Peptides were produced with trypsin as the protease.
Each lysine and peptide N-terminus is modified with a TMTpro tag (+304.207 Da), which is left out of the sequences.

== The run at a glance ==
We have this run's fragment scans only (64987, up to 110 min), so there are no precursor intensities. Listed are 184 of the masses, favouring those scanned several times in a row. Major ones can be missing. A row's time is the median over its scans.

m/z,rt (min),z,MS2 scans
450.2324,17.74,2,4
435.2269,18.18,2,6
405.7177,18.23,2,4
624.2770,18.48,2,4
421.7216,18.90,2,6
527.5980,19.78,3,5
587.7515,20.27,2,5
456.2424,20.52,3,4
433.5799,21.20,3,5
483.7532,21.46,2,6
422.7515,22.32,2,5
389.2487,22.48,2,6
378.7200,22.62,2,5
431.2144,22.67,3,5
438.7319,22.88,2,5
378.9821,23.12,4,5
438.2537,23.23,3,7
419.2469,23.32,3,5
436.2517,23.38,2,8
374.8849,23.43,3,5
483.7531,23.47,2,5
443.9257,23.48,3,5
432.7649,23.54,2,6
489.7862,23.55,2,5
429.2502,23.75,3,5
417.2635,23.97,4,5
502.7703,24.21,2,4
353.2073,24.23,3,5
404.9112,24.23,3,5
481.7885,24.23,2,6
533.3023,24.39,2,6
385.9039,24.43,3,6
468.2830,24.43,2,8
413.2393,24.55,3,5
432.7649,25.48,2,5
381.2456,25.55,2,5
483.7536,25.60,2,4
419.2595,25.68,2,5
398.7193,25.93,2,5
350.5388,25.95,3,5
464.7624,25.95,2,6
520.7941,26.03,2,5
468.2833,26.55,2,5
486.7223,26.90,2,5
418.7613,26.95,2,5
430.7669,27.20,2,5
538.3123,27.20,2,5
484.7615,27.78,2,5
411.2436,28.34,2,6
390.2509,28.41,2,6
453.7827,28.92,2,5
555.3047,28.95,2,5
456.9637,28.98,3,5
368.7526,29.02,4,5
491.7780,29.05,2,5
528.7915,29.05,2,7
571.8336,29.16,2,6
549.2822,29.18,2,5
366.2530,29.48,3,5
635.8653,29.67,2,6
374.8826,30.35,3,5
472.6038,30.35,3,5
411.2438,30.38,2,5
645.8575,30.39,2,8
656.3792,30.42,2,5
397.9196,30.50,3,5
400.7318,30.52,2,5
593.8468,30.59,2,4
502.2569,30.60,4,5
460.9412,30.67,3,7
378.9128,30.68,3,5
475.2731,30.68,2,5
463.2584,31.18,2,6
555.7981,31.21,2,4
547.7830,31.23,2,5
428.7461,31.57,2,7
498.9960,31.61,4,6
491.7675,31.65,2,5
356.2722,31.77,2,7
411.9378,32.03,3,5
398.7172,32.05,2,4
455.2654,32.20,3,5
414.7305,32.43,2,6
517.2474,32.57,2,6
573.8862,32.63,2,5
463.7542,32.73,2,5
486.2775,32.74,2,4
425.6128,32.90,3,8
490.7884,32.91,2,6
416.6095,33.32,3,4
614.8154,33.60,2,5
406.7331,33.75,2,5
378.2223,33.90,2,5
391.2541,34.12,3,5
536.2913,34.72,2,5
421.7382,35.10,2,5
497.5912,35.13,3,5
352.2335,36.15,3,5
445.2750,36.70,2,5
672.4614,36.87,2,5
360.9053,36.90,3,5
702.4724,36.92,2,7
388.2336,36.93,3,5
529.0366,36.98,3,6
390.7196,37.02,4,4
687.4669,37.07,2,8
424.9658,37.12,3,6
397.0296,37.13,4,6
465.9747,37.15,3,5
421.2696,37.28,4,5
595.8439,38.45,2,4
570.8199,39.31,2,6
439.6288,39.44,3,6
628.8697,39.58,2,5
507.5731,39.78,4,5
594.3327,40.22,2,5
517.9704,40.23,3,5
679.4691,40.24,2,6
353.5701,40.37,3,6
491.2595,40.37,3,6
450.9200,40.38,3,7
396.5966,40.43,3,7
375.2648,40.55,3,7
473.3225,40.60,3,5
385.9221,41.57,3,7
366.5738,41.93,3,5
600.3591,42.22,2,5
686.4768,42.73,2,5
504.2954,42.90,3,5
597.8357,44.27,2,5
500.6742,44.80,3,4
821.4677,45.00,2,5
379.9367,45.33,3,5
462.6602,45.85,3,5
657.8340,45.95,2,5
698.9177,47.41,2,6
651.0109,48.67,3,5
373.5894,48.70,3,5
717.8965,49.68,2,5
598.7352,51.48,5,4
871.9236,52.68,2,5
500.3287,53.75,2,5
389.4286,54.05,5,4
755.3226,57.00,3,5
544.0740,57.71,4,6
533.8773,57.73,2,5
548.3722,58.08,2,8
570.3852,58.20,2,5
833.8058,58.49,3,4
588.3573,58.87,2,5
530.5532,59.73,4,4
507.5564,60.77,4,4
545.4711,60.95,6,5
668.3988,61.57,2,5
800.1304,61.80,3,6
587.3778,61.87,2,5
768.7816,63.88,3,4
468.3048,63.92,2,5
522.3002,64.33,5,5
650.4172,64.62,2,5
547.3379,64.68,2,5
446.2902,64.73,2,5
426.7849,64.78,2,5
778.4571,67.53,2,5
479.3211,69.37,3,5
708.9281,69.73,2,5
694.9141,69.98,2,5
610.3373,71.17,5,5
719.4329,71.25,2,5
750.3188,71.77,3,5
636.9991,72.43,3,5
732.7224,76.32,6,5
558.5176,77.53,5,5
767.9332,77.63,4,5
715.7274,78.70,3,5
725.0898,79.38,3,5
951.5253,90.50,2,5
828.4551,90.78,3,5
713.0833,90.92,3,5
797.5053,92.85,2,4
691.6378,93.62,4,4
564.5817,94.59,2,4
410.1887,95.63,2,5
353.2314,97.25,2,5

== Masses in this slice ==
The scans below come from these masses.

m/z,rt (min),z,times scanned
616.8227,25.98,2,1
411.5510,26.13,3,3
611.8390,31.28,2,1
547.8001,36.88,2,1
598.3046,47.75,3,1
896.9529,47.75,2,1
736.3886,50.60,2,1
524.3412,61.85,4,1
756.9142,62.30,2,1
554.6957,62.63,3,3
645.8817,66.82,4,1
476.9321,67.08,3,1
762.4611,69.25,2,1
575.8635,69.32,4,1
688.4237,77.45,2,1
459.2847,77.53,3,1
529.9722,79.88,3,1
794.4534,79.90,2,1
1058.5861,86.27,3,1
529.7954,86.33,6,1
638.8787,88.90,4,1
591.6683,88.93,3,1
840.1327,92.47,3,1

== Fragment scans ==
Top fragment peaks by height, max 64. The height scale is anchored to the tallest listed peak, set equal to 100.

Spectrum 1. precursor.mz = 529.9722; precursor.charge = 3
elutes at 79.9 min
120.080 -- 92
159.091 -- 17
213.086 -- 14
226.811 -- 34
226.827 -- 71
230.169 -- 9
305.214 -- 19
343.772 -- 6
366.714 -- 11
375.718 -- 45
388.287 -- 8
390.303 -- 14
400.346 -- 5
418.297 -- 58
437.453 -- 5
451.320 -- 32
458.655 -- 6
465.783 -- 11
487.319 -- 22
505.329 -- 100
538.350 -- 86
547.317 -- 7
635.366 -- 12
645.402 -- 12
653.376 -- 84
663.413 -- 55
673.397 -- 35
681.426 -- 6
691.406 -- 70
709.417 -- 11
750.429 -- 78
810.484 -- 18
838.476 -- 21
Assigned peaks: 451.320 -> y1 +K, 538.350 -> y2 +S, 653.376 -> y3 +D, 750.429 -> y4 +P, 375.718 -> y4²⁺, 418.297 -> b1 +I, 505.329 -> b2 +S, 691.406 -> b3 +W, 838.476 -> b4 +F, 635.366 -> y3-H2O, 366.714 -> y4-H2O²⁺, 487.319 -> b2-H2O, 673.397 -> b3-H2O, 390.303 -> a1, 663.413 -> a3, 810.484 -> a4, 213.086 -> internal PD, 120.080 -> F immonium, 159.091 -> W immonium, 305.214 -> intact tag
Call: ISWFPDSK [0.99]

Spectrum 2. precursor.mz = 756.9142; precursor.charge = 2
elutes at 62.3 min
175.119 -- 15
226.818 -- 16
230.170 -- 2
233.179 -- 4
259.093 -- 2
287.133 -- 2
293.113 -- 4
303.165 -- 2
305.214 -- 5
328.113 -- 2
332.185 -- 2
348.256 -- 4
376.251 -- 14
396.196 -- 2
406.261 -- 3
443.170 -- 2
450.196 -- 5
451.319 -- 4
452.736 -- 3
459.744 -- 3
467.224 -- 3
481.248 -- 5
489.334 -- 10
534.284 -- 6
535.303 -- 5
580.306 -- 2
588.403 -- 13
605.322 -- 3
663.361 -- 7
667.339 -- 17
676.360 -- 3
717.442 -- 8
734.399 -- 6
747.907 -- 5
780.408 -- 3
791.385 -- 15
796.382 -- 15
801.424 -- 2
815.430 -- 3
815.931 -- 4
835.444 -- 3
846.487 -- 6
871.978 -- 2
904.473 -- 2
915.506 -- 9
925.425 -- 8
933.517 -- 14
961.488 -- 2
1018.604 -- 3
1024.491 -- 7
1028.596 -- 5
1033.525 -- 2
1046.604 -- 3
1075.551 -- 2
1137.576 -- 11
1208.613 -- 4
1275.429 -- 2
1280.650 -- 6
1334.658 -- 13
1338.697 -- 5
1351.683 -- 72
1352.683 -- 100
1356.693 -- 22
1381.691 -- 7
Assigned peaks: 175.119 -> y1 +R, 467.224 -> y3 +YE, 580.306 -> y4 +I, 667.339 -> y5 +S, 796.382 -> y6 +E, 925.425 -> y7 +Q(deam), 1024.491 -> y8 +V, 1137.576 -> y9 +L, 376.251 -> b1 +A, 489.334 -> b2 +L, 588.403 -> b3 +V, 717.442 -> b4 +Q(deam), 846.487 -> b5 +E, 933.517 -> b6 +S, 1046.604 -> b7 +I, 1338.697 -> b9 +YE, 287.133 -> y2-NH3, 450.196 -> y3-NH3, 915.506 -> b6-H2O, 1028.596 -> b7-H2O, 348.256 -> a1, 1018.604 -> a7, 747.907 -> prec-H2O²⁺, 305.214 -> intact tag
Call: ALVQ(deam)ESIYER [0.99]

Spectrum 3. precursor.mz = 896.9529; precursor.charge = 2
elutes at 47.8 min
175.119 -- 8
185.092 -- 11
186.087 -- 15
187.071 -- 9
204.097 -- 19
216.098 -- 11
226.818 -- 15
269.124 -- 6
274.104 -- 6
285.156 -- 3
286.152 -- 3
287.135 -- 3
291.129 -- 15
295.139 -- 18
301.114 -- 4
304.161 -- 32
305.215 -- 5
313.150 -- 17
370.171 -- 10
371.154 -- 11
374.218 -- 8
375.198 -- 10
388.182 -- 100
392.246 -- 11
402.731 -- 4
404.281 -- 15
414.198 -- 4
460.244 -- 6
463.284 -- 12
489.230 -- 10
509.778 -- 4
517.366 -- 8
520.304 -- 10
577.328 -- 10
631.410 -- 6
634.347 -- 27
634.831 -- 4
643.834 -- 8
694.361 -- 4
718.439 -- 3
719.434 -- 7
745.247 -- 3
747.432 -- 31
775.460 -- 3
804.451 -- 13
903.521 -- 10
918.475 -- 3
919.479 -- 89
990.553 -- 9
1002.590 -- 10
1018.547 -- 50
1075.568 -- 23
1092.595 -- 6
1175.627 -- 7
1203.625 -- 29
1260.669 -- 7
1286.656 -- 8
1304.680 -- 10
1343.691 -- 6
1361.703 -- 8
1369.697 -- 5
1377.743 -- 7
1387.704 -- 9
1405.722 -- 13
Assigned peaks: 204.097 -> y2 +QG, 291.129 -> y3 +S, 388.182 -> y4 +P, 489.230 -> y5 +T, 392.246 -> b1 +S, 463.284 -> b2 +A, 520.304 -> b3 +G, 577.328 -> b4 +G, 634.347 -> b5 +G, 747.432 -> b6 +L, 804.451 -> b7 +G, 919.479 -> b8 +D, 1018.547 -> b9 +V, 1075.568 -> b10 +G, 1203.625 -> b11 +Q, 1304.680 -> b12 +T, 1405.722 -> b13 +T, 186.087 -> y2-H2O, 187.071 -> y2-NH3, 274.104 -> y3-NH3, 370.171 -> y4-H2O, 371.154 -> y4-NH3, 1286.656 -> b12-H2O, 1387.704 -> b13-H2O, 719.434 -> a6, 990.553 -> a9, 1175.627 -> a11, 185.092 -> internal PS, 216.098 -> internal SQ, 269.124 -> internal GQT-H2O, 285.156 -> internal VGQ, 287.135 -> internal GQT, 295.139 -> internal PSQ-H2O, 313.150 -> internal PSQ, 414.198 -> internal TPSQ, 305.215 -> intact tag
Call: SAGGGLGDVGQTTPSQG [0.99]

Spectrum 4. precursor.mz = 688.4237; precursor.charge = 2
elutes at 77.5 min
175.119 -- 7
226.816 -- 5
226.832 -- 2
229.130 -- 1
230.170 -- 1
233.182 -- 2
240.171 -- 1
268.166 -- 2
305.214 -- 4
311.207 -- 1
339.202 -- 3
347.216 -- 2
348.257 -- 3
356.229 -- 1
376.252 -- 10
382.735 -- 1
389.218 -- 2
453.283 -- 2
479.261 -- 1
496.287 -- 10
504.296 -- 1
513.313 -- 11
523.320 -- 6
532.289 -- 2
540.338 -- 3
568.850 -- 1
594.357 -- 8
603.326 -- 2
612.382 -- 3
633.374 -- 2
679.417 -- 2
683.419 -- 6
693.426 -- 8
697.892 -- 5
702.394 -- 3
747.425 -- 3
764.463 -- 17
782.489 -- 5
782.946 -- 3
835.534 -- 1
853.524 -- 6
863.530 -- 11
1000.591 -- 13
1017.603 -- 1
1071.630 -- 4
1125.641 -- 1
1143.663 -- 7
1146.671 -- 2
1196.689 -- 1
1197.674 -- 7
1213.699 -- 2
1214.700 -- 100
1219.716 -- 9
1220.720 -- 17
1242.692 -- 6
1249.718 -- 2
Assigned peaks: 175.119 -> y1 +R, 513.313 -> y5, 612.382 -> y6 +V, 683.419 -> y7 +A, 782.489 -> y8 +V, 853.524 -> y9 +A, 1000.591 -> y10 +F, 376.252 -> b1 +A, 523.320 -> b2 +F, 594.357 -> b3 +A, 693.426 -> b4 +V, 764.463 -> b5 +A, 863.530 -> b6 +V, 1017.603 -> b8 +PG, 229.130 -> y2-NH3, 496.287 -> y5-NH3, 348.257 -> a1, 835.534 -> a6, 679.417 -> prec-H2O²⁺, 268.166 -> internal AVP, 339.202 -> internal PGLA, 389.218 -> internal FAVA, 305.214 -> intact tag
Call: AFAVAVPGLAR [0.99]

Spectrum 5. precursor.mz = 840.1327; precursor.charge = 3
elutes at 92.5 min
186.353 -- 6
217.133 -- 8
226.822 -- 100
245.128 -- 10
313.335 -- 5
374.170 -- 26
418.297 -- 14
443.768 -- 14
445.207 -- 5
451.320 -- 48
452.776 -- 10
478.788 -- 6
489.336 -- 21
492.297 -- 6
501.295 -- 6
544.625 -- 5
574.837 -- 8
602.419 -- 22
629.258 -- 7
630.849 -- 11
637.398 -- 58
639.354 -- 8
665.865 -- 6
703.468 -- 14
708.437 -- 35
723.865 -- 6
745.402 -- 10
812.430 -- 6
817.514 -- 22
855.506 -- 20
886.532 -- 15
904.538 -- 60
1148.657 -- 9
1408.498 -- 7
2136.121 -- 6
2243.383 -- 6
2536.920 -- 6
Assigned peaks: 451.320 -> y1 +K, 637.398 -> y2 +W, 708.437 -> y3 +A, 855.506 -> y4 +F, 418.297 -> b1 +L, 489.336 -> b2 +A, 602.419 -> b3 +L, 703.468 -> b4 +T, 817.514 -> b5 +N, 904.538 -> b6 +S, 1148.657 -> b8 +PF, 886.532 -> b6-H2O, 217.133 -> internal PF-CO, 245.128 -> internal PF, 374.170 -> internal PFE, 445.207 -> internal PFEA
Call: LALTNSPFEASDLFAWK [0.99]

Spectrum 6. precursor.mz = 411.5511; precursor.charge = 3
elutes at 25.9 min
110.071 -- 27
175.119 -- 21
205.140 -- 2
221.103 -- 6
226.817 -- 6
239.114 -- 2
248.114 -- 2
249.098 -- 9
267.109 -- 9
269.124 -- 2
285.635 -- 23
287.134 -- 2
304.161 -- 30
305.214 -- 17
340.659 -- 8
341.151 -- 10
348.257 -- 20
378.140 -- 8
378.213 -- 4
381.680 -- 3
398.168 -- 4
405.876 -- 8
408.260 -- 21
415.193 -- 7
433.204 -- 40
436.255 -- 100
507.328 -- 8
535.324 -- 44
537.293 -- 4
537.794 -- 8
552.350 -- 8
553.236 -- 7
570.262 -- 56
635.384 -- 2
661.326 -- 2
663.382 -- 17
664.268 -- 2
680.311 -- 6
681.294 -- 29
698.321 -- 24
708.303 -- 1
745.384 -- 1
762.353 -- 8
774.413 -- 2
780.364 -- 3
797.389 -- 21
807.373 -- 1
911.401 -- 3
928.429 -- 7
Assigned peaks: 175.119 -> y1 +R, 304.161 -> y2 +E, 433.204 -> y3 +E, 570.262 -> y4 +H, 285.635 -> y4²⁺, 698.321 -> y5 +Q, 797.389 -> y6 +V, 436.255 -> b1 +M, 535.324 -> b2 +V, 663.382 -> b3 +Q, 287.134 -> y2-NH3, 415.193 -> y3-H2O, 553.236 -> y4-NH3, 680.311 -> y5-H2O, 681.294 -> y5-NH3, 340.659 -> y5-H2O²⁺, 341.151 -> y5-NH3²⁺, 780.364 -> y6-NH3, 408.260 -> a1, 507.328 -> a2, 635.384 -> a3, 405.876 -> prec-NH3³⁺, 239.114 -> internal HE-CO, 249.098 -> internal HE-H2O, 267.109 -> internal HE, 110.071 -> H immonium, 305.214 -> intact tag
Call: MVQHEER [0.99]

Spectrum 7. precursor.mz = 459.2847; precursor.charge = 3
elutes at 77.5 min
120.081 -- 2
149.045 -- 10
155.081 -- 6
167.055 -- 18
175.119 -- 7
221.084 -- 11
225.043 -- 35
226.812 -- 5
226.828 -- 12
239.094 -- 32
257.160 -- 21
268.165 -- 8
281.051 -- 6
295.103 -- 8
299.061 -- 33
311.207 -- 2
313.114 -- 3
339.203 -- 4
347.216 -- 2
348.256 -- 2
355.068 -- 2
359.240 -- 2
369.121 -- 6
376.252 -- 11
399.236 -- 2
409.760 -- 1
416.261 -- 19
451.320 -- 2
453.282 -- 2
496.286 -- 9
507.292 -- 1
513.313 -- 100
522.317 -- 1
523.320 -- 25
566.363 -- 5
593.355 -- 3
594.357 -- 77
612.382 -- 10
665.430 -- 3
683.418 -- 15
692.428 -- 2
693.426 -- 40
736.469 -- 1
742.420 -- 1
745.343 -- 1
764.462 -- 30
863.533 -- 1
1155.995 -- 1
The same neutral mass as scan 4, at another charge and at about the same time. The peaks in common include scan 4's b3, b4, b5, b6, y1, y5, y6 and y7.
Assigned peaks: 175.119 -> y1 +R, 359.240 -> y3 +LA, 416.261 -> y4 +G, 513.313 -> y5 +P, 257.160 -> y5²⁺, 612.382 -> y6 +V, 683.418 -> y7 +A, 376.252 -> b1 +A, 523.320 -> b2 +F, 594.357 -> b3 +A, 693.426 -> b4 +V, 764.462 -> b5 +A, 863.533 -> b6 +V, 399.236 -> y4-NH3, 496.286 -> y5-NH3, 348.256 -> a1, 566.363 -> a3, 665.430 -> a4, 736.469 -> a5, 453.282 -> prec-H2O³⁺, 155.081 -> internal PG, 268.165 -> internal AVP, 339.203 -> internal PGLA, 120.081 -> F immonium
Call: AFAVAVPGLAR [0.99]

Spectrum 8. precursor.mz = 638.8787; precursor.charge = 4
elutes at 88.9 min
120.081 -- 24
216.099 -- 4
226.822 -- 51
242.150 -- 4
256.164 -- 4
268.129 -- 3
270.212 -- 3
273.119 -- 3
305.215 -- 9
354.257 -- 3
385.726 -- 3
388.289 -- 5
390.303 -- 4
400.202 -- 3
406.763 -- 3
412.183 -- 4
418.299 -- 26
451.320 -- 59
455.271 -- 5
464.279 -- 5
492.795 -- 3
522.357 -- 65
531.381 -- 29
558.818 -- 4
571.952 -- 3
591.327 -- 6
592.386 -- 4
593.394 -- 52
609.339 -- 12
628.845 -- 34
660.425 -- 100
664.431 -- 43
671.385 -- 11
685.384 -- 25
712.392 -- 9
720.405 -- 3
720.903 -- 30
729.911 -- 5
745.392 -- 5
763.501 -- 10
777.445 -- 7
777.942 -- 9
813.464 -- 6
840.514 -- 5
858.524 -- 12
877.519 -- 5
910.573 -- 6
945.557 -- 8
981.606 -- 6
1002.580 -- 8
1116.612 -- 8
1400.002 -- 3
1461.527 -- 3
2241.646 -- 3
Assigned peaks: 451.320 -> y1 +K, 522.357 -> y2 +A, 593.394 -> y3 +A, 664.431 -> y4 +A, 763.501 -> y5 +V, 910.573 -> y6 +F, 981.606 -> y7 +A, 418.299 -> b1 +I, 531.381 -> b2 +I, 660.425 -> b3 +E, 858.524 -> b5 +PT, 945.557 -> b6 +S, 1002.580 -> b7 +G, 1116.612 -> b8 +N, 840.514 -> b5-H2O, 390.303 -> a1, 216.099 -> internal NT, 242.150 -> internal GIA, 256.164 -> internal ALA, 273.119 -> internal GNT, 120.081 -> F immonium, 305.215 -> intact tag
Call: IIEPTSGNTGIALAFVAAAK [0.80] or ILEPTSGNTGIALAFVAAAK [0.20]

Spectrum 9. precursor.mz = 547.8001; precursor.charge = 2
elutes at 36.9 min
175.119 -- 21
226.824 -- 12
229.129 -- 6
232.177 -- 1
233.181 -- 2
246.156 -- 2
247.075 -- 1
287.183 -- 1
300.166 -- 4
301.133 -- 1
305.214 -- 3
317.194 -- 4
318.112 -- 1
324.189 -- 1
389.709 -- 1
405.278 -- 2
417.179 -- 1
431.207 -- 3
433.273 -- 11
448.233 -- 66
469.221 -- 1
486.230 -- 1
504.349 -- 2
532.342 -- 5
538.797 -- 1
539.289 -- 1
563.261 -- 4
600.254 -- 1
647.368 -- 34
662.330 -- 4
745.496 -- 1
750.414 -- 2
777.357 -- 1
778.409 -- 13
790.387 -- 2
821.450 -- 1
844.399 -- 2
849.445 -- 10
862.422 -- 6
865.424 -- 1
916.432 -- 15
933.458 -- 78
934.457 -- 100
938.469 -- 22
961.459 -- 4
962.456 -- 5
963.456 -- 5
Assigned peaks: 175.119 -> y1 +R, 246.156 -> y2 +A, 317.194 -> y3 +A, 448.233 -> y4 +M, 563.261 -> y5 +D, 662.330 -> y6 +V, 433.273 -> b1 +Q, 532.342 -> b2 +V, 647.368 -> b3 +D, 778.409 -> b4 +M, 849.445 -> b5 +A, 229.129 -> y2-NH3, 300.166 -> y3-NH3, 431.207 -> y4-NH3, 405.278 -> a1, 504.349 -> a2, 750.414 -> a4, 821.450 -> a5, 538.797 -> prec-H2O²⁺, 539.289 -> prec-NH3²⁺, 247.075 -> internal DM, 318.112 -> internal DMA, 417.179 -> internal VDMA, 305.214 -> intact tag
Call: QVDMAAR [0.99]

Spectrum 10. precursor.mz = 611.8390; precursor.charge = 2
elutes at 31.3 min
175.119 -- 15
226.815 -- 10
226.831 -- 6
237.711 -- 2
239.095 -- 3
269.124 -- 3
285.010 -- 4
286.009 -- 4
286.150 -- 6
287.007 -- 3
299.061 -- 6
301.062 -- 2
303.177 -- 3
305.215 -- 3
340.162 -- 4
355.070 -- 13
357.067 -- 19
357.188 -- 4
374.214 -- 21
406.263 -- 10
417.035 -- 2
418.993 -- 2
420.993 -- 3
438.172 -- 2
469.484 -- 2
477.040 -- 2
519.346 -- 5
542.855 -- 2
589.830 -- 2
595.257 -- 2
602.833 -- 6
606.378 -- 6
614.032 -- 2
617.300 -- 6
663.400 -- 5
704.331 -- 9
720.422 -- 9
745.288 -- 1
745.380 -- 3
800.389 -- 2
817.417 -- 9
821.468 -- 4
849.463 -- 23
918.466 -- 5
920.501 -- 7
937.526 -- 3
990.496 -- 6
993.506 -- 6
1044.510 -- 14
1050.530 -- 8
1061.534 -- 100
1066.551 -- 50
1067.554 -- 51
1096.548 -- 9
Assigned peaks: 175.119 -> y1 +R, 303.177 -> y2 +Q, 374.214 -> y3 +A, 617.300 -> y6 +GGE, 704.331 -> y7 +S, 817.417 -> y8 +L, 406.263 -> b1 +T, 519.346 -> b2 +L, 606.378 -> b3 +S, 663.400 -> b4 +G, 720.422 -> b5 +G, 849.463 -> b6 +E, 920.501 -> b7 +A, 286.150 -> y2-NH3, 357.188 -> y3-NH3, 800.389 -> y8-NH3, 821.468 -> a6, 602.833 -> prec-H2O²⁺, 305.215 -> intact tag
Call: TLSGGEAQR [0.99]

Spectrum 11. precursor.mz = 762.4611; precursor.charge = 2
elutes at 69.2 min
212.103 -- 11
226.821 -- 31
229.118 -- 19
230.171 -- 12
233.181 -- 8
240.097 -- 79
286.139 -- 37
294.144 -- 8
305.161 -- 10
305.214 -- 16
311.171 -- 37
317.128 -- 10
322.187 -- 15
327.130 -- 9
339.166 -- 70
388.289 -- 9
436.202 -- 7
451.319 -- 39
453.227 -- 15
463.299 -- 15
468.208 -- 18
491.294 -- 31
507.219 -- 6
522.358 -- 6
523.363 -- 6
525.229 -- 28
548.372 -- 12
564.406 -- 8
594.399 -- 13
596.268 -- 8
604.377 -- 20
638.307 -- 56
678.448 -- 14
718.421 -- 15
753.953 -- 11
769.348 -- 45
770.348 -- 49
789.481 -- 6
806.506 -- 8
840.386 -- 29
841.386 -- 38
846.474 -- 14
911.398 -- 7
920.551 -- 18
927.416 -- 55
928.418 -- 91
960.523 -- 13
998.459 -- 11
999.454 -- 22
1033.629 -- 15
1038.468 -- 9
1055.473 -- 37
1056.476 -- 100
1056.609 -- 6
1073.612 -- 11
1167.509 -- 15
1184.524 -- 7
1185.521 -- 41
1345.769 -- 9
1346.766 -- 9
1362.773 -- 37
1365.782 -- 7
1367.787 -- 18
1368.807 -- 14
Assigned peaks: 451.319 -> y1 +K, 564.406 -> y2 +L, 678.448 -> y3 +N, 806.506 -> y4 +Q, 920.551 -> y5 +N, 1033.629 -> y6 +L, 491.294 -> b1 +W, 604.377 -> b2 +L, 718.421 -> b3 +N, 846.474 -> b4 +Q, 960.523 -> b5 +N, 1073.612 -> b6 +L, 789.481 -> y4-NH3, 463.299 -> a1, 753.953 -> prec-NH3²⁺, 305.214 -> intact tag
Call: WLNQNLK [0.99]

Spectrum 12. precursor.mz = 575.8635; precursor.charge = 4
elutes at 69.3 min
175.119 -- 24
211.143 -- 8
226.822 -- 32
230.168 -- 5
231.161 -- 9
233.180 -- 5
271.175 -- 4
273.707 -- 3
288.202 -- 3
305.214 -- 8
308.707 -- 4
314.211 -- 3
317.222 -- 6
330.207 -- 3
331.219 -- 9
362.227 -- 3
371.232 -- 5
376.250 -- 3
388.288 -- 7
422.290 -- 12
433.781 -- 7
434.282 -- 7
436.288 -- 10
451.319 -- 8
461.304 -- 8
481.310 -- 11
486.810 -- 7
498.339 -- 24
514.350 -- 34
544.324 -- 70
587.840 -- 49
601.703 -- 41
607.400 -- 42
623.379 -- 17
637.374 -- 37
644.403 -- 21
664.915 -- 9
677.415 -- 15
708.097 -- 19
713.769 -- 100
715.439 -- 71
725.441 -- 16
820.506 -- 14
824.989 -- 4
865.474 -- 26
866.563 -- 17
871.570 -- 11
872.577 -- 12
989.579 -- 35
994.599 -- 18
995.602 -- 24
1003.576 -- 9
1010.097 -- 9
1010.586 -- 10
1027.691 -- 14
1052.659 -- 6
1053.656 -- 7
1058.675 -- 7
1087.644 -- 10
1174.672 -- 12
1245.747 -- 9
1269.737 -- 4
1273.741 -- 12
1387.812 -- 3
Assigned peaks: 175.119 -> y1 +R, 288.202 -> y2 +L, 498.339 -> y4 +PL, 1027.691 -> y6 +PK, 514.350 -> y6²⁺, 607.400 -> y8²⁺ +SV, 664.915 -> y9²⁺ +D, 715.439 -> y10²⁺ +T, 820.506 -> y12²⁺ +PL, 231.161 -> b1²⁺ +R, 331.219 -> b3²⁺ +LS, 871.570 -> b5 +PL, 436.288 -> b5²⁺, 486.810 -> b6²⁺ +T, 1087.644 -> b7 +D, 544.324 -> b7²⁺, 1174.672 -> b8 +S, 587.840 -> b8²⁺, 1273.741 -> b9 +V, 637.374 -> b9²⁺, 601.703 -> b11³⁺ +PK, 271.175 -> y2-NH3, 481.310 -> y4-NH3, 644.403 -> b3-NH3, 371.232 -> b4-NH3²⁺, 1245.747 -> a9, 211.143 -> internal PL, 305.214 -> intact tag, 872.577 -> b5 isotope
Call: RLSPLTDSVPKPLLR [0.99]

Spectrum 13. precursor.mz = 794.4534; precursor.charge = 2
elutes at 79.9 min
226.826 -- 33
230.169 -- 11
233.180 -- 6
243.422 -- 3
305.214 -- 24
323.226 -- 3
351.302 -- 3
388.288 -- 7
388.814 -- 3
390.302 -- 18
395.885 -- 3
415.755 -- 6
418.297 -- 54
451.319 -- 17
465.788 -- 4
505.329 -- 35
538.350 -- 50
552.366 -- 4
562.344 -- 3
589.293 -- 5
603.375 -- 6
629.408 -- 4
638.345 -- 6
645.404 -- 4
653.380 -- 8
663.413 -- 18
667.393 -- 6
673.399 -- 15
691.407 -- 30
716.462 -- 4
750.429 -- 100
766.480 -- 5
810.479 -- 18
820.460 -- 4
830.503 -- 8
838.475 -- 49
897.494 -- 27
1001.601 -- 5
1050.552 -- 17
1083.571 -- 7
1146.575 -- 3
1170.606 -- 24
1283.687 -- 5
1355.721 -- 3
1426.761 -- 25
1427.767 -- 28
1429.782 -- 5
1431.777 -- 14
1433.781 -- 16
The same neutral mass as scan 1, at another charge and at about the same time. Recurring here: scan 1's b1, b2, b3, b4, y1, y2, y3 and y4.
Assigned peaks: 451.319 -> y1 +K, 538.350 -> y2 +S, 653.380 -> y3 +D, 750.429 -> y4 +P, 897.494 -> y5 +F, 1083.571 -> y6 +W, 1170.606 -> y7 +S, 418.297 -> b1 +I, 505.329 -> b2 +S, 691.407 -> b3 +W, 838.475 -> b4 +F, 1050.552 -> b6 +PD, 673.399 -> b3-H2O, 820.460 -> b4-H2O, 390.302 -> a1, 663.413 -> a3, 810.479 -> a4, 305.214 -> intact tag
Call: ISWFPDSK [0.99]

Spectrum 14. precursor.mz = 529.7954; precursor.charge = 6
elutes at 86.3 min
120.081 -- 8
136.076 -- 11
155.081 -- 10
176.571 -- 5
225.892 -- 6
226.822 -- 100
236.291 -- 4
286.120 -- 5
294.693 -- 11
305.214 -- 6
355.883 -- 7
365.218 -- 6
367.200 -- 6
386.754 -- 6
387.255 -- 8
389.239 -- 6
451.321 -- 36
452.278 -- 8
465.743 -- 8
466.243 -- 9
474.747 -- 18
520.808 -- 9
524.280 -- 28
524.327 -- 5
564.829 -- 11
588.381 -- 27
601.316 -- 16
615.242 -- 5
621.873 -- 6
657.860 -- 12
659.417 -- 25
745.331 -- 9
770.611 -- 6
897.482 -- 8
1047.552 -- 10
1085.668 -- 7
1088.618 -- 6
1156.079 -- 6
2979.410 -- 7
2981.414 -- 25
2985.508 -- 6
Assigned peaks: 451.321 -> y1 +K, 588.381 -> y2 +H, 294.693 -> y2²⁺, 659.417 -> y3 +A, 386.754 -> y4²⁺ +L, 452.278 -> y5²⁺ +M, 564.829 -> y8²⁺ +AGP, 367.200 -> b3²⁺ +HYQ, 474.747 -> b5²⁺ +TN, 1047.552 -> b6 +V, 524.280 -> b6²⁺, 601.316 -> b8²⁺ +PG, 657.860 -> b9²⁺ +I, 465.743 -> b5-H2O²⁺, 155.081 -> internal PG, 286.120 -> internal GPM, 136.076 -> Y immonium, 305.214 -> intact tag, 466.243 -> b5-H2O²⁺ isotope
Call: HYQTNVPGIYAIGDVIAGPMLAHK [0.90]

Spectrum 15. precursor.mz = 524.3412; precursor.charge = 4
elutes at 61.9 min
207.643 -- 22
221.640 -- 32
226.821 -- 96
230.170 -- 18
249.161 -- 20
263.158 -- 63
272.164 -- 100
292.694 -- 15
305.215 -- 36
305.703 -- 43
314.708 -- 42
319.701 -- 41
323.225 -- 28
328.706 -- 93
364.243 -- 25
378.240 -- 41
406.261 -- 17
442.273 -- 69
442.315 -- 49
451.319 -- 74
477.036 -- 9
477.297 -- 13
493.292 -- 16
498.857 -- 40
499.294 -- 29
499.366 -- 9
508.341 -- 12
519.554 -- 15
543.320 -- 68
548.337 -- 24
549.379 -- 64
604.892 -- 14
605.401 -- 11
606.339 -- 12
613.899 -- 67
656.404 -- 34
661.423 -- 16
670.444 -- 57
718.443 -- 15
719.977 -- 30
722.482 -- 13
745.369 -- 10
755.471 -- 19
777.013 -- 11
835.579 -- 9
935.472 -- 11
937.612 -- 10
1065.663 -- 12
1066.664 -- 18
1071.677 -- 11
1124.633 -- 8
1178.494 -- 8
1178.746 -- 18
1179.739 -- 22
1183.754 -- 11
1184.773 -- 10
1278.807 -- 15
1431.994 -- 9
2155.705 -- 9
Assigned peaks: 451.319 -> y1 +K, 442.315 -> y2²⁺ +K, 498.857 -> y3²⁺ +I, 549.379 -> y4²⁺ +T, 613.899 -> y5²⁺ +E, 670.444 -> y6²⁺ +L, 719.977 -> y7²⁺ +V, 442.273 -> b1 +H, 221.640 -> b1²⁺, 543.320 -> b2 +T, 272.164 -> b2²⁺, 656.404 -> b3 +L, 328.706 -> b3²⁺, 755.471 -> b4 +V, 378.240 -> b4²⁺, 604.892 -> y5-H2O²⁺, 263.158 -> b2-H2O²⁺, 319.701 -> b3-H2O²⁺, 305.215 -> intact tag
Call: HTLVLETIKK [0.99]

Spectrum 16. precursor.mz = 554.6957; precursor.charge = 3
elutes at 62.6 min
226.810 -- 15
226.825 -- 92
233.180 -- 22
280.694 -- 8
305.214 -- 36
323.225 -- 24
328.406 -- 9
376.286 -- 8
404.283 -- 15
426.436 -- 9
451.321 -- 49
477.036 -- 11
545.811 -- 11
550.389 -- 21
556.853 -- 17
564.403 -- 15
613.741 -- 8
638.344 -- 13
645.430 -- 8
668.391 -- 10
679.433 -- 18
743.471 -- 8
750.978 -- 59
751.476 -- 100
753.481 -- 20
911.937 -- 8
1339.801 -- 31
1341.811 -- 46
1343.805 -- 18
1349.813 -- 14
Assigned peaks: -
Call: none found

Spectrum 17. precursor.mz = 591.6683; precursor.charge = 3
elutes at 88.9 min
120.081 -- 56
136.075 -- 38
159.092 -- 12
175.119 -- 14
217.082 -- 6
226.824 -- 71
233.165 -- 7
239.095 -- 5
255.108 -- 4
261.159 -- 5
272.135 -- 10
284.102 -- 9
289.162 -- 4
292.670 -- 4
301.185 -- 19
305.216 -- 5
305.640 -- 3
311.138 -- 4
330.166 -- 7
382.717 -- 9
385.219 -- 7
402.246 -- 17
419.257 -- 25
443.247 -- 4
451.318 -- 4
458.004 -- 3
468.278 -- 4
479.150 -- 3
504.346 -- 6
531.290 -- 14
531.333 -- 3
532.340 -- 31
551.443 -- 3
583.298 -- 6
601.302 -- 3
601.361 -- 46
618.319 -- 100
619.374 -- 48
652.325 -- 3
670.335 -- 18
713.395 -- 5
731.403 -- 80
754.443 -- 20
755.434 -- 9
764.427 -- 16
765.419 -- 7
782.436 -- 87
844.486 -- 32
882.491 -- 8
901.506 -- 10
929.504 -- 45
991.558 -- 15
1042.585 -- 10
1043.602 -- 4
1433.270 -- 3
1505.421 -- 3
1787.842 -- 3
Assigned peaks: 175.119 -> y1 +R, 289.162 -> y2 +N, 402.246 -> y3 +L, 531.290 -> y4 +E, 618.319 -> y5 +S, 731.403 -> y6 +I, 844.486 -> y7 +L, 991.558 -> y8 +F, 419.257 -> b1 +N, 532.340 -> b2 +L, 619.374 -> b3 +S, 782.436 -> b4 +Y, 929.504 -> b5 +F, 1042.585 -> b6 +L, 272.135 -> y2-NH3, 385.219 -> y3-NH3, 713.395 -> y6-H2O, 601.361 -> b3-H2O, 764.427 -> b4-H2O, 504.346 -> a2, 754.443 -> a4, 901.506 -> a5, 217.082 -> internal SE, 233.165 -> internal FL-CO, 261.159 -> internal FL, 311.138 -> internal YF, 330.166 -> internal ISE, 443.247 -> internal LISE, 120.081 -> F immonium, 136.075 -> Y immonium, 305.216 -> intact tag
Call: NLSYFLISELNR [0.99]

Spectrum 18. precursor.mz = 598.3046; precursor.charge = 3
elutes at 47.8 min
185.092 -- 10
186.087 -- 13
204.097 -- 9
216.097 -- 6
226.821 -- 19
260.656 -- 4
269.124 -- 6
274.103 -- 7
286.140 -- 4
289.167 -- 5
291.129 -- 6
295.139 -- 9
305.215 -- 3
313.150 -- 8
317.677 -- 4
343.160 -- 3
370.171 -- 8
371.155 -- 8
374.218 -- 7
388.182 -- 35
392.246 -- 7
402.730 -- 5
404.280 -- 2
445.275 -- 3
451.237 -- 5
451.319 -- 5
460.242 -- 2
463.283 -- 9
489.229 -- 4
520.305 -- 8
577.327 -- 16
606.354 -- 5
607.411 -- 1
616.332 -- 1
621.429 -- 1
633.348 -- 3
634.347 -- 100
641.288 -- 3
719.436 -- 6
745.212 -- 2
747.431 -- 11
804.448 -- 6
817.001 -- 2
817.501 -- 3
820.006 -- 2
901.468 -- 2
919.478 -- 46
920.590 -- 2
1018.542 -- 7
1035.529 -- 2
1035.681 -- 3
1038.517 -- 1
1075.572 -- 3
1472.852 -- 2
The same neutral mass as scan 3, at another charge and at about the same time. The peaks in common include scan 3's b7, b8, b9, b10, y2, y3, y4 and y5.
Assigned peaks: 204.097 -> y2 +QG, 291.129 -> y3 +S, 388.182 -> y4 +P, 489.229 -> y5 +T, 392.246 -> b1 +S, 463.283 -> b2 +A, 520.305 -> b3 +G, 577.327 -> b4 +G, 634.347 -> b5 +G, 747.431 -> b6 +L, 804.448 -> b7 +G, 919.478 -> b8 +D, 1018.542 -> b9 +V, 1075.572 -> b10 +G, 186.087 -> y2-H2O, 274.103 -> y3-NH3, 370.171 -> y4-H2O, 371.155 -> y4-NH3, 445.275 -> b2-H2O, 616.332 -> b5-H2O, 901.468 -> b8-H2O, 606.354 -> a5, 719.436 -> a6, 185.092 -> internal PS, 216.097 -> internal SQ, 286.140 -> internal LGD, 295.139 -> internal PSQ-H2O, 313.150 -> internal PSQ, 343.160 -> internal GLGD, 305.215 -> intact tag
Call: SAGGGLGDVGQTTPSQG [0.99]

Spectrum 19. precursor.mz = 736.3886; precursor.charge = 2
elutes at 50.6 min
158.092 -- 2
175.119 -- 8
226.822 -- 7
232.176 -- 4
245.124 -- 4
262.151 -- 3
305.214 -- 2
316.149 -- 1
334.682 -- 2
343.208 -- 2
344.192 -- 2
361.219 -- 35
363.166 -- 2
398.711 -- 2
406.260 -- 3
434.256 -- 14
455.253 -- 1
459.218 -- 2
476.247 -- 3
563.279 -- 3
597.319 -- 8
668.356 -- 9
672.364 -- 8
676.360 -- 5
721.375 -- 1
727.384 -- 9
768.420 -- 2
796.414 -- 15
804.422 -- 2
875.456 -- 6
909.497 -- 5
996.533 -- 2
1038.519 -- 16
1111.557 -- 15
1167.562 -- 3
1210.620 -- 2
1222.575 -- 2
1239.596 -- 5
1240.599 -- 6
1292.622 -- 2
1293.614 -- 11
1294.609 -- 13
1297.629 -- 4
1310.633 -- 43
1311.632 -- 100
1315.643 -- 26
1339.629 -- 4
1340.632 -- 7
Assigned peaks: 175.119 -> y1 +R, 262.151 -> y2 +S, 361.219 -> y3 +V, 476.247 -> y4 +D, 563.279 -> y5 +S, 676.360 -> y6 +L, 804.422 -> y7 +Q, 875.456 -> y8 +A, 1038.519 -> y9 +Y, 434.256 -> b1 +E, 597.319 -> b2 +Y, 668.356 -> b3 +A, 796.414 -> b4 +Q, 909.497 -> b5 +L, 996.533 -> b6 +S, 1111.557 -> b7 +D, 1210.620 -> b8 +V, 158.092 -> y1-NH3, 245.124 -> y2-NH3, 343.208 -> y3-H2O, 344.192 -> y3-NH3, 459.218 -> y4-NH3, 406.260 -> a1, 768.420 -> a4, 727.384 -> prec-H2O²⁺, 316.149 -> internal LSD, 363.166 -> internal YAQ, 305.214 -> intact tag
Call: EYAQLSDVSR [0.99]

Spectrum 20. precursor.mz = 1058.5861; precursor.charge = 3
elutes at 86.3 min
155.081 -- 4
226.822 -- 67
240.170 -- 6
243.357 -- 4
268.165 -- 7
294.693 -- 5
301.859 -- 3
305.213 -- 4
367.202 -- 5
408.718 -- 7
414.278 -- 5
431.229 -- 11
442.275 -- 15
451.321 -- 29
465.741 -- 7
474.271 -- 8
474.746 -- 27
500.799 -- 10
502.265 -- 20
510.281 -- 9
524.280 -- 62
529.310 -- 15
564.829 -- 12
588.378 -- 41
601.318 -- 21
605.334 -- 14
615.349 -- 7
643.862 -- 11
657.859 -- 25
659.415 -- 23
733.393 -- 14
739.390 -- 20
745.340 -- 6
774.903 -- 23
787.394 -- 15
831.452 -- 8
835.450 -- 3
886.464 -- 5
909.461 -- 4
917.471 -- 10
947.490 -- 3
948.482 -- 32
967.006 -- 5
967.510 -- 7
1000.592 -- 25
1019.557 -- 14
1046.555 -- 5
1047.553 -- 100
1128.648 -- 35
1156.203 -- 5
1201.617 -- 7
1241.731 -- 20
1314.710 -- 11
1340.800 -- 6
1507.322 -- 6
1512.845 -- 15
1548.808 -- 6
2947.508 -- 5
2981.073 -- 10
Same neutral mass as scan 14, at another charge and at about the same time. The peaks in common include that scan's b6²⁺, b8²⁺, b9²⁺, y1, y2, y2²⁺, y3 and y8²⁺.
Assigned peaks: 451.321 -> y1 +K, 588.378 -> y2 +H, 294.693 -> y2²⁺, 659.415 -> y3 +A, 1000.592 -> y6 +PML, 500.799 -> y6²⁺, 529.310 -> y7²⁺ +G, 1128.648 -> y8 +A, 564.829 -> y8²⁺, 1241.731 -> y9 +I, 1340.800 -> y10 +V, 1512.845 -> y12 +GD, 442.275 -> b1 +H, 605.334 -> b2 +Y, 733.393 -> b3 +Q, 367.202 -> b3²⁺, 948.482 -> b5 +TN, 474.746 -> b5²⁺, 1047.553 -> b6 +V, 524.280 -> b6²⁺, 1201.617 -> b8 +PG, 601.318 -> b8²⁺, 1314.710 -> b9 +I, 657.859 -> b9²⁺, 739.390 -> b10²⁺ +Y, 1548.808 -> b11 +A, 774.903 -> b11²⁺, 831.452 -> b12²⁺ +I, 917.471 -> b14²⁺ +GD, 967.006 -> b15²⁺ +V, 408.718 -> b4-H2O²⁺, 465.741 -> b5-H2O²⁺, 414.278 -> a1, 1019.557 -> a6, 155.081 -> internal PG, 268.165 -> internal PGI, 431.229 -> internal PGIY, 502.265 -> internal PGIYA, 615.349 -> internal PGIYAI, 305.213 -> intact tag, 967.510 -> b15²⁺ isotope
Call: HYQTNVPGIYAIGDVIAGPMLAHK [0.99]

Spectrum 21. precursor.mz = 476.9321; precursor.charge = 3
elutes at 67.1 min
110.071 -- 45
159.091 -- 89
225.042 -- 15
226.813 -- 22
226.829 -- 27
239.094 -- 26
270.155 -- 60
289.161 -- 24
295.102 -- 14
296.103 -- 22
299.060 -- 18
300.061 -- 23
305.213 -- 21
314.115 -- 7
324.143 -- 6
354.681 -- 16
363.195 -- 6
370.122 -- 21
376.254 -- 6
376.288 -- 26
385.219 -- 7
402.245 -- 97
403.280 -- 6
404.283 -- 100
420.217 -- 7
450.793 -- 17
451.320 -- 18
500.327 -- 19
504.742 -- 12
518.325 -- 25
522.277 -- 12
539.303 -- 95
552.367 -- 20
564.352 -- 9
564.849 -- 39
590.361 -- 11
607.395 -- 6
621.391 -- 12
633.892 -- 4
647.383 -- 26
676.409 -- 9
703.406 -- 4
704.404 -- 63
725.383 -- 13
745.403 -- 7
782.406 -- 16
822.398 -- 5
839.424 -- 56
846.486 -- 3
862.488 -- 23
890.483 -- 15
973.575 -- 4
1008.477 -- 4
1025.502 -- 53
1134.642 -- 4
Assigned peaks: 289.161 -> y2 +NR, 402.245 -> y3 +L, 539.303 -> y4 +H, 270.155 -> y4²⁺, 725.383 -> y5 +W, 363.195 -> y5²⁺, 782.406 -> y6 +G, 839.424 -> y7 +G, 420.217 -> y7²⁺, 1025.502 -> y8 +W, 404.283 -> b1 +V, 590.361 -> b2 +W, 647.383 -> b3 +G, 704.404 -> b4 +G, 890.483 -> b5 +W, 385.219 -> y3-NH3, 522.277 -> y4-NH3, 354.681 -> y5-NH3²⁺, 822.398 -> y7-NH3, 1008.477 -> y8-NH3, 504.742 -> y8-NH3²⁺, 376.288 -> a1, 676.409 -> a4, 862.488 -> a5, 324.143 -> internal WH, 110.071 -> H immonium, 159.091 -> W immonium, 305.213 -> intact tag
Call: VWGGWHLNR [0.99]

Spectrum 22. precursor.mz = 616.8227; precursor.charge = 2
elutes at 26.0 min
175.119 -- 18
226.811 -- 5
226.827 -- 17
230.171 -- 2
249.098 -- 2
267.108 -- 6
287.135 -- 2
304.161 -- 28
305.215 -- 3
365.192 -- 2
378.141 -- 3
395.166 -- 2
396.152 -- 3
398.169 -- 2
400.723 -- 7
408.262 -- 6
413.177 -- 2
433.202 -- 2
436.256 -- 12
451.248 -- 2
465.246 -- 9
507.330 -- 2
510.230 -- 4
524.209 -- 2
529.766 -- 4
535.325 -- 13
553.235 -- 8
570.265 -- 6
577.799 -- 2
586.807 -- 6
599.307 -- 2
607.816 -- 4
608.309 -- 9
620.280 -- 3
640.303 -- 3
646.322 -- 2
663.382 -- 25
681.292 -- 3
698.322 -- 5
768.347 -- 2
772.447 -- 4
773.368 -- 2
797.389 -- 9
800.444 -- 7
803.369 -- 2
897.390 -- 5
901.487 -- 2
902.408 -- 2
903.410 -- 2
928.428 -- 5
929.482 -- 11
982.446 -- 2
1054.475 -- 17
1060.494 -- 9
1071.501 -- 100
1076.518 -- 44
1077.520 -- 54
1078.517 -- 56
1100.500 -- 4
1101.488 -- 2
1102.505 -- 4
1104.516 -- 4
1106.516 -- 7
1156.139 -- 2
Same neutral mass as scan 6, at another charge and at about the same time. Shared peaks include scan 6's b2, b3, y1, y2, y3, y4, y5 and y6.
Assigned peaks: 175.119 -> y1 +R, 304.161 -> y2 +E, 433.202 -> y3 +E, 570.265 -> y4 +H, 698.322 -> y5 +Q, 797.389 -> y6 +V, 436.256 -> b1 +M, 535.325 -> b2 +V, 663.382 -> b3 +Q, 800.444 -> b4 +H, 400.723 -> b4²⁺, 929.482 -> b5 +E, 465.246 -> b5²⁺, 529.766 -> b6²⁺ +E, 287.135 -> y2-NH3, 553.235 -> y4-NH3, 681.292 -> y5-NH3, 408.262 -> a1, 507.330 -> a2, 772.447 -> a4, 901.487 -> a5, 607.816 -> prec-H2O²⁺, 608.309 -> prec-NH3²⁺, 365.192 -> internal VQH, 378.141 -> internal HEE-H2O, 395.166 -> internal QHE, 396.152 -> internal HEE, 524.209 -> internal QHEE, 305.215 -> intact tag
Call: MVQHEER [0.99]

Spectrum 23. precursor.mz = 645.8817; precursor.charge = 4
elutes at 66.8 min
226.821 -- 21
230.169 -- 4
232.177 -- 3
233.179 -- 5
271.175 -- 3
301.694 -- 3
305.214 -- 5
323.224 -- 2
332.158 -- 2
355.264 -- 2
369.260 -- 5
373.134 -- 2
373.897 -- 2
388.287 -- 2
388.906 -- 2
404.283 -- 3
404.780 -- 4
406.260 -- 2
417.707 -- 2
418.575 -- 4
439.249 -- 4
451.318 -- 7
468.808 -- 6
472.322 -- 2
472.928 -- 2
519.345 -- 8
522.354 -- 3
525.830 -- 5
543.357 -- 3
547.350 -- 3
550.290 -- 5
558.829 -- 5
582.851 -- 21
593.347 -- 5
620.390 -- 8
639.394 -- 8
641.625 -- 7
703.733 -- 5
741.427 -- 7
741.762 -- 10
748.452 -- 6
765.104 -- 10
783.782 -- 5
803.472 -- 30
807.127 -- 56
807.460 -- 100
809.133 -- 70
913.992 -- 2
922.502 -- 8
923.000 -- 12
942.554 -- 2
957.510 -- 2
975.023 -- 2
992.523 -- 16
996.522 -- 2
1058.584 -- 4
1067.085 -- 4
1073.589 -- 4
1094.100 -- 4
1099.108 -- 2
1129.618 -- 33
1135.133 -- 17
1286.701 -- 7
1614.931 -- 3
Assigned peaks: 472.322 -> y4, 543.357 -> y5 +A, 803.472 -> y7 +PY, 922.502 -> y16²⁺, 369.260 -> b1²⁺ +K, 404.780 -> b2²⁺ +A, 468.808 -> b3²⁺ +Q, 525.830 -> b4²⁺ +N, 582.851 -> b5²⁺ +N, 639.394 -> b6²⁺ +I, 593.347 -> b10³⁺, 703.733 -> b13³⁺ +PYA, 741.427 -> b14³⁺ +L, 765.104 -> b15³⁺ +A, 271.175 -> y2-NH3, 942.554 -> y8-NH3, 1073.589 -> y9-NH3, 1286.701 -> y11-NH3, 913.992 -> y16-NH3²⁺, 641.625 -> prec-NH3⁴⁺, 332.158 -> internal PYA, 305.214 -> intact tag, 741.762 -> b14³⁺ isotope, 923.000 -> y16²⁺ isotope
Call: KAQNNIVNMRPYALALR [0.99]

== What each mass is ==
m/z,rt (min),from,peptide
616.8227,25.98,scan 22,MVQHEER
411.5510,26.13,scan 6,MVQHEER
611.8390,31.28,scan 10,TLSGGEAQR
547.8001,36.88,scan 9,QVDMAAR
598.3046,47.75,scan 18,SAGGGLGDVGQTTPSQG
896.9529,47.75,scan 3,SAGGGLGDVGQTTPSQG
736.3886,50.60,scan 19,EYAQLSDVSR
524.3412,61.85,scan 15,HTLVLETIKK
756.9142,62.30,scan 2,ALVQ(deam)ESIYER
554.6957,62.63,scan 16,unknown
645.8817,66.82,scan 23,KAQNNIVNMRPYALALR
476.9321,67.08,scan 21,VWGGWHLNR
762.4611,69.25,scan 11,WLNQNLK
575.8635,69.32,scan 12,RLSPLTDSVPKPLLR
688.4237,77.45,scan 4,AFAVAVPGLAR
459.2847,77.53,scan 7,AFAVAVPGLAR
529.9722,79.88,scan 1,ISWFPDSK
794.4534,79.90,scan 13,ISWFPDSK
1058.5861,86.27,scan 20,HYQTNVPGIYAIGDVIAGPMLAHK
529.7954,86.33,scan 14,HYQTNVPGIYAIGDVIAGPMLAHK
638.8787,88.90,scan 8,IIEPTSGNTGIALAFVAAAK (I or L uncertain)
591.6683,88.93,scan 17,NLSYFLISELNR
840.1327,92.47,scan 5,LALTNSPFEASDLFAWK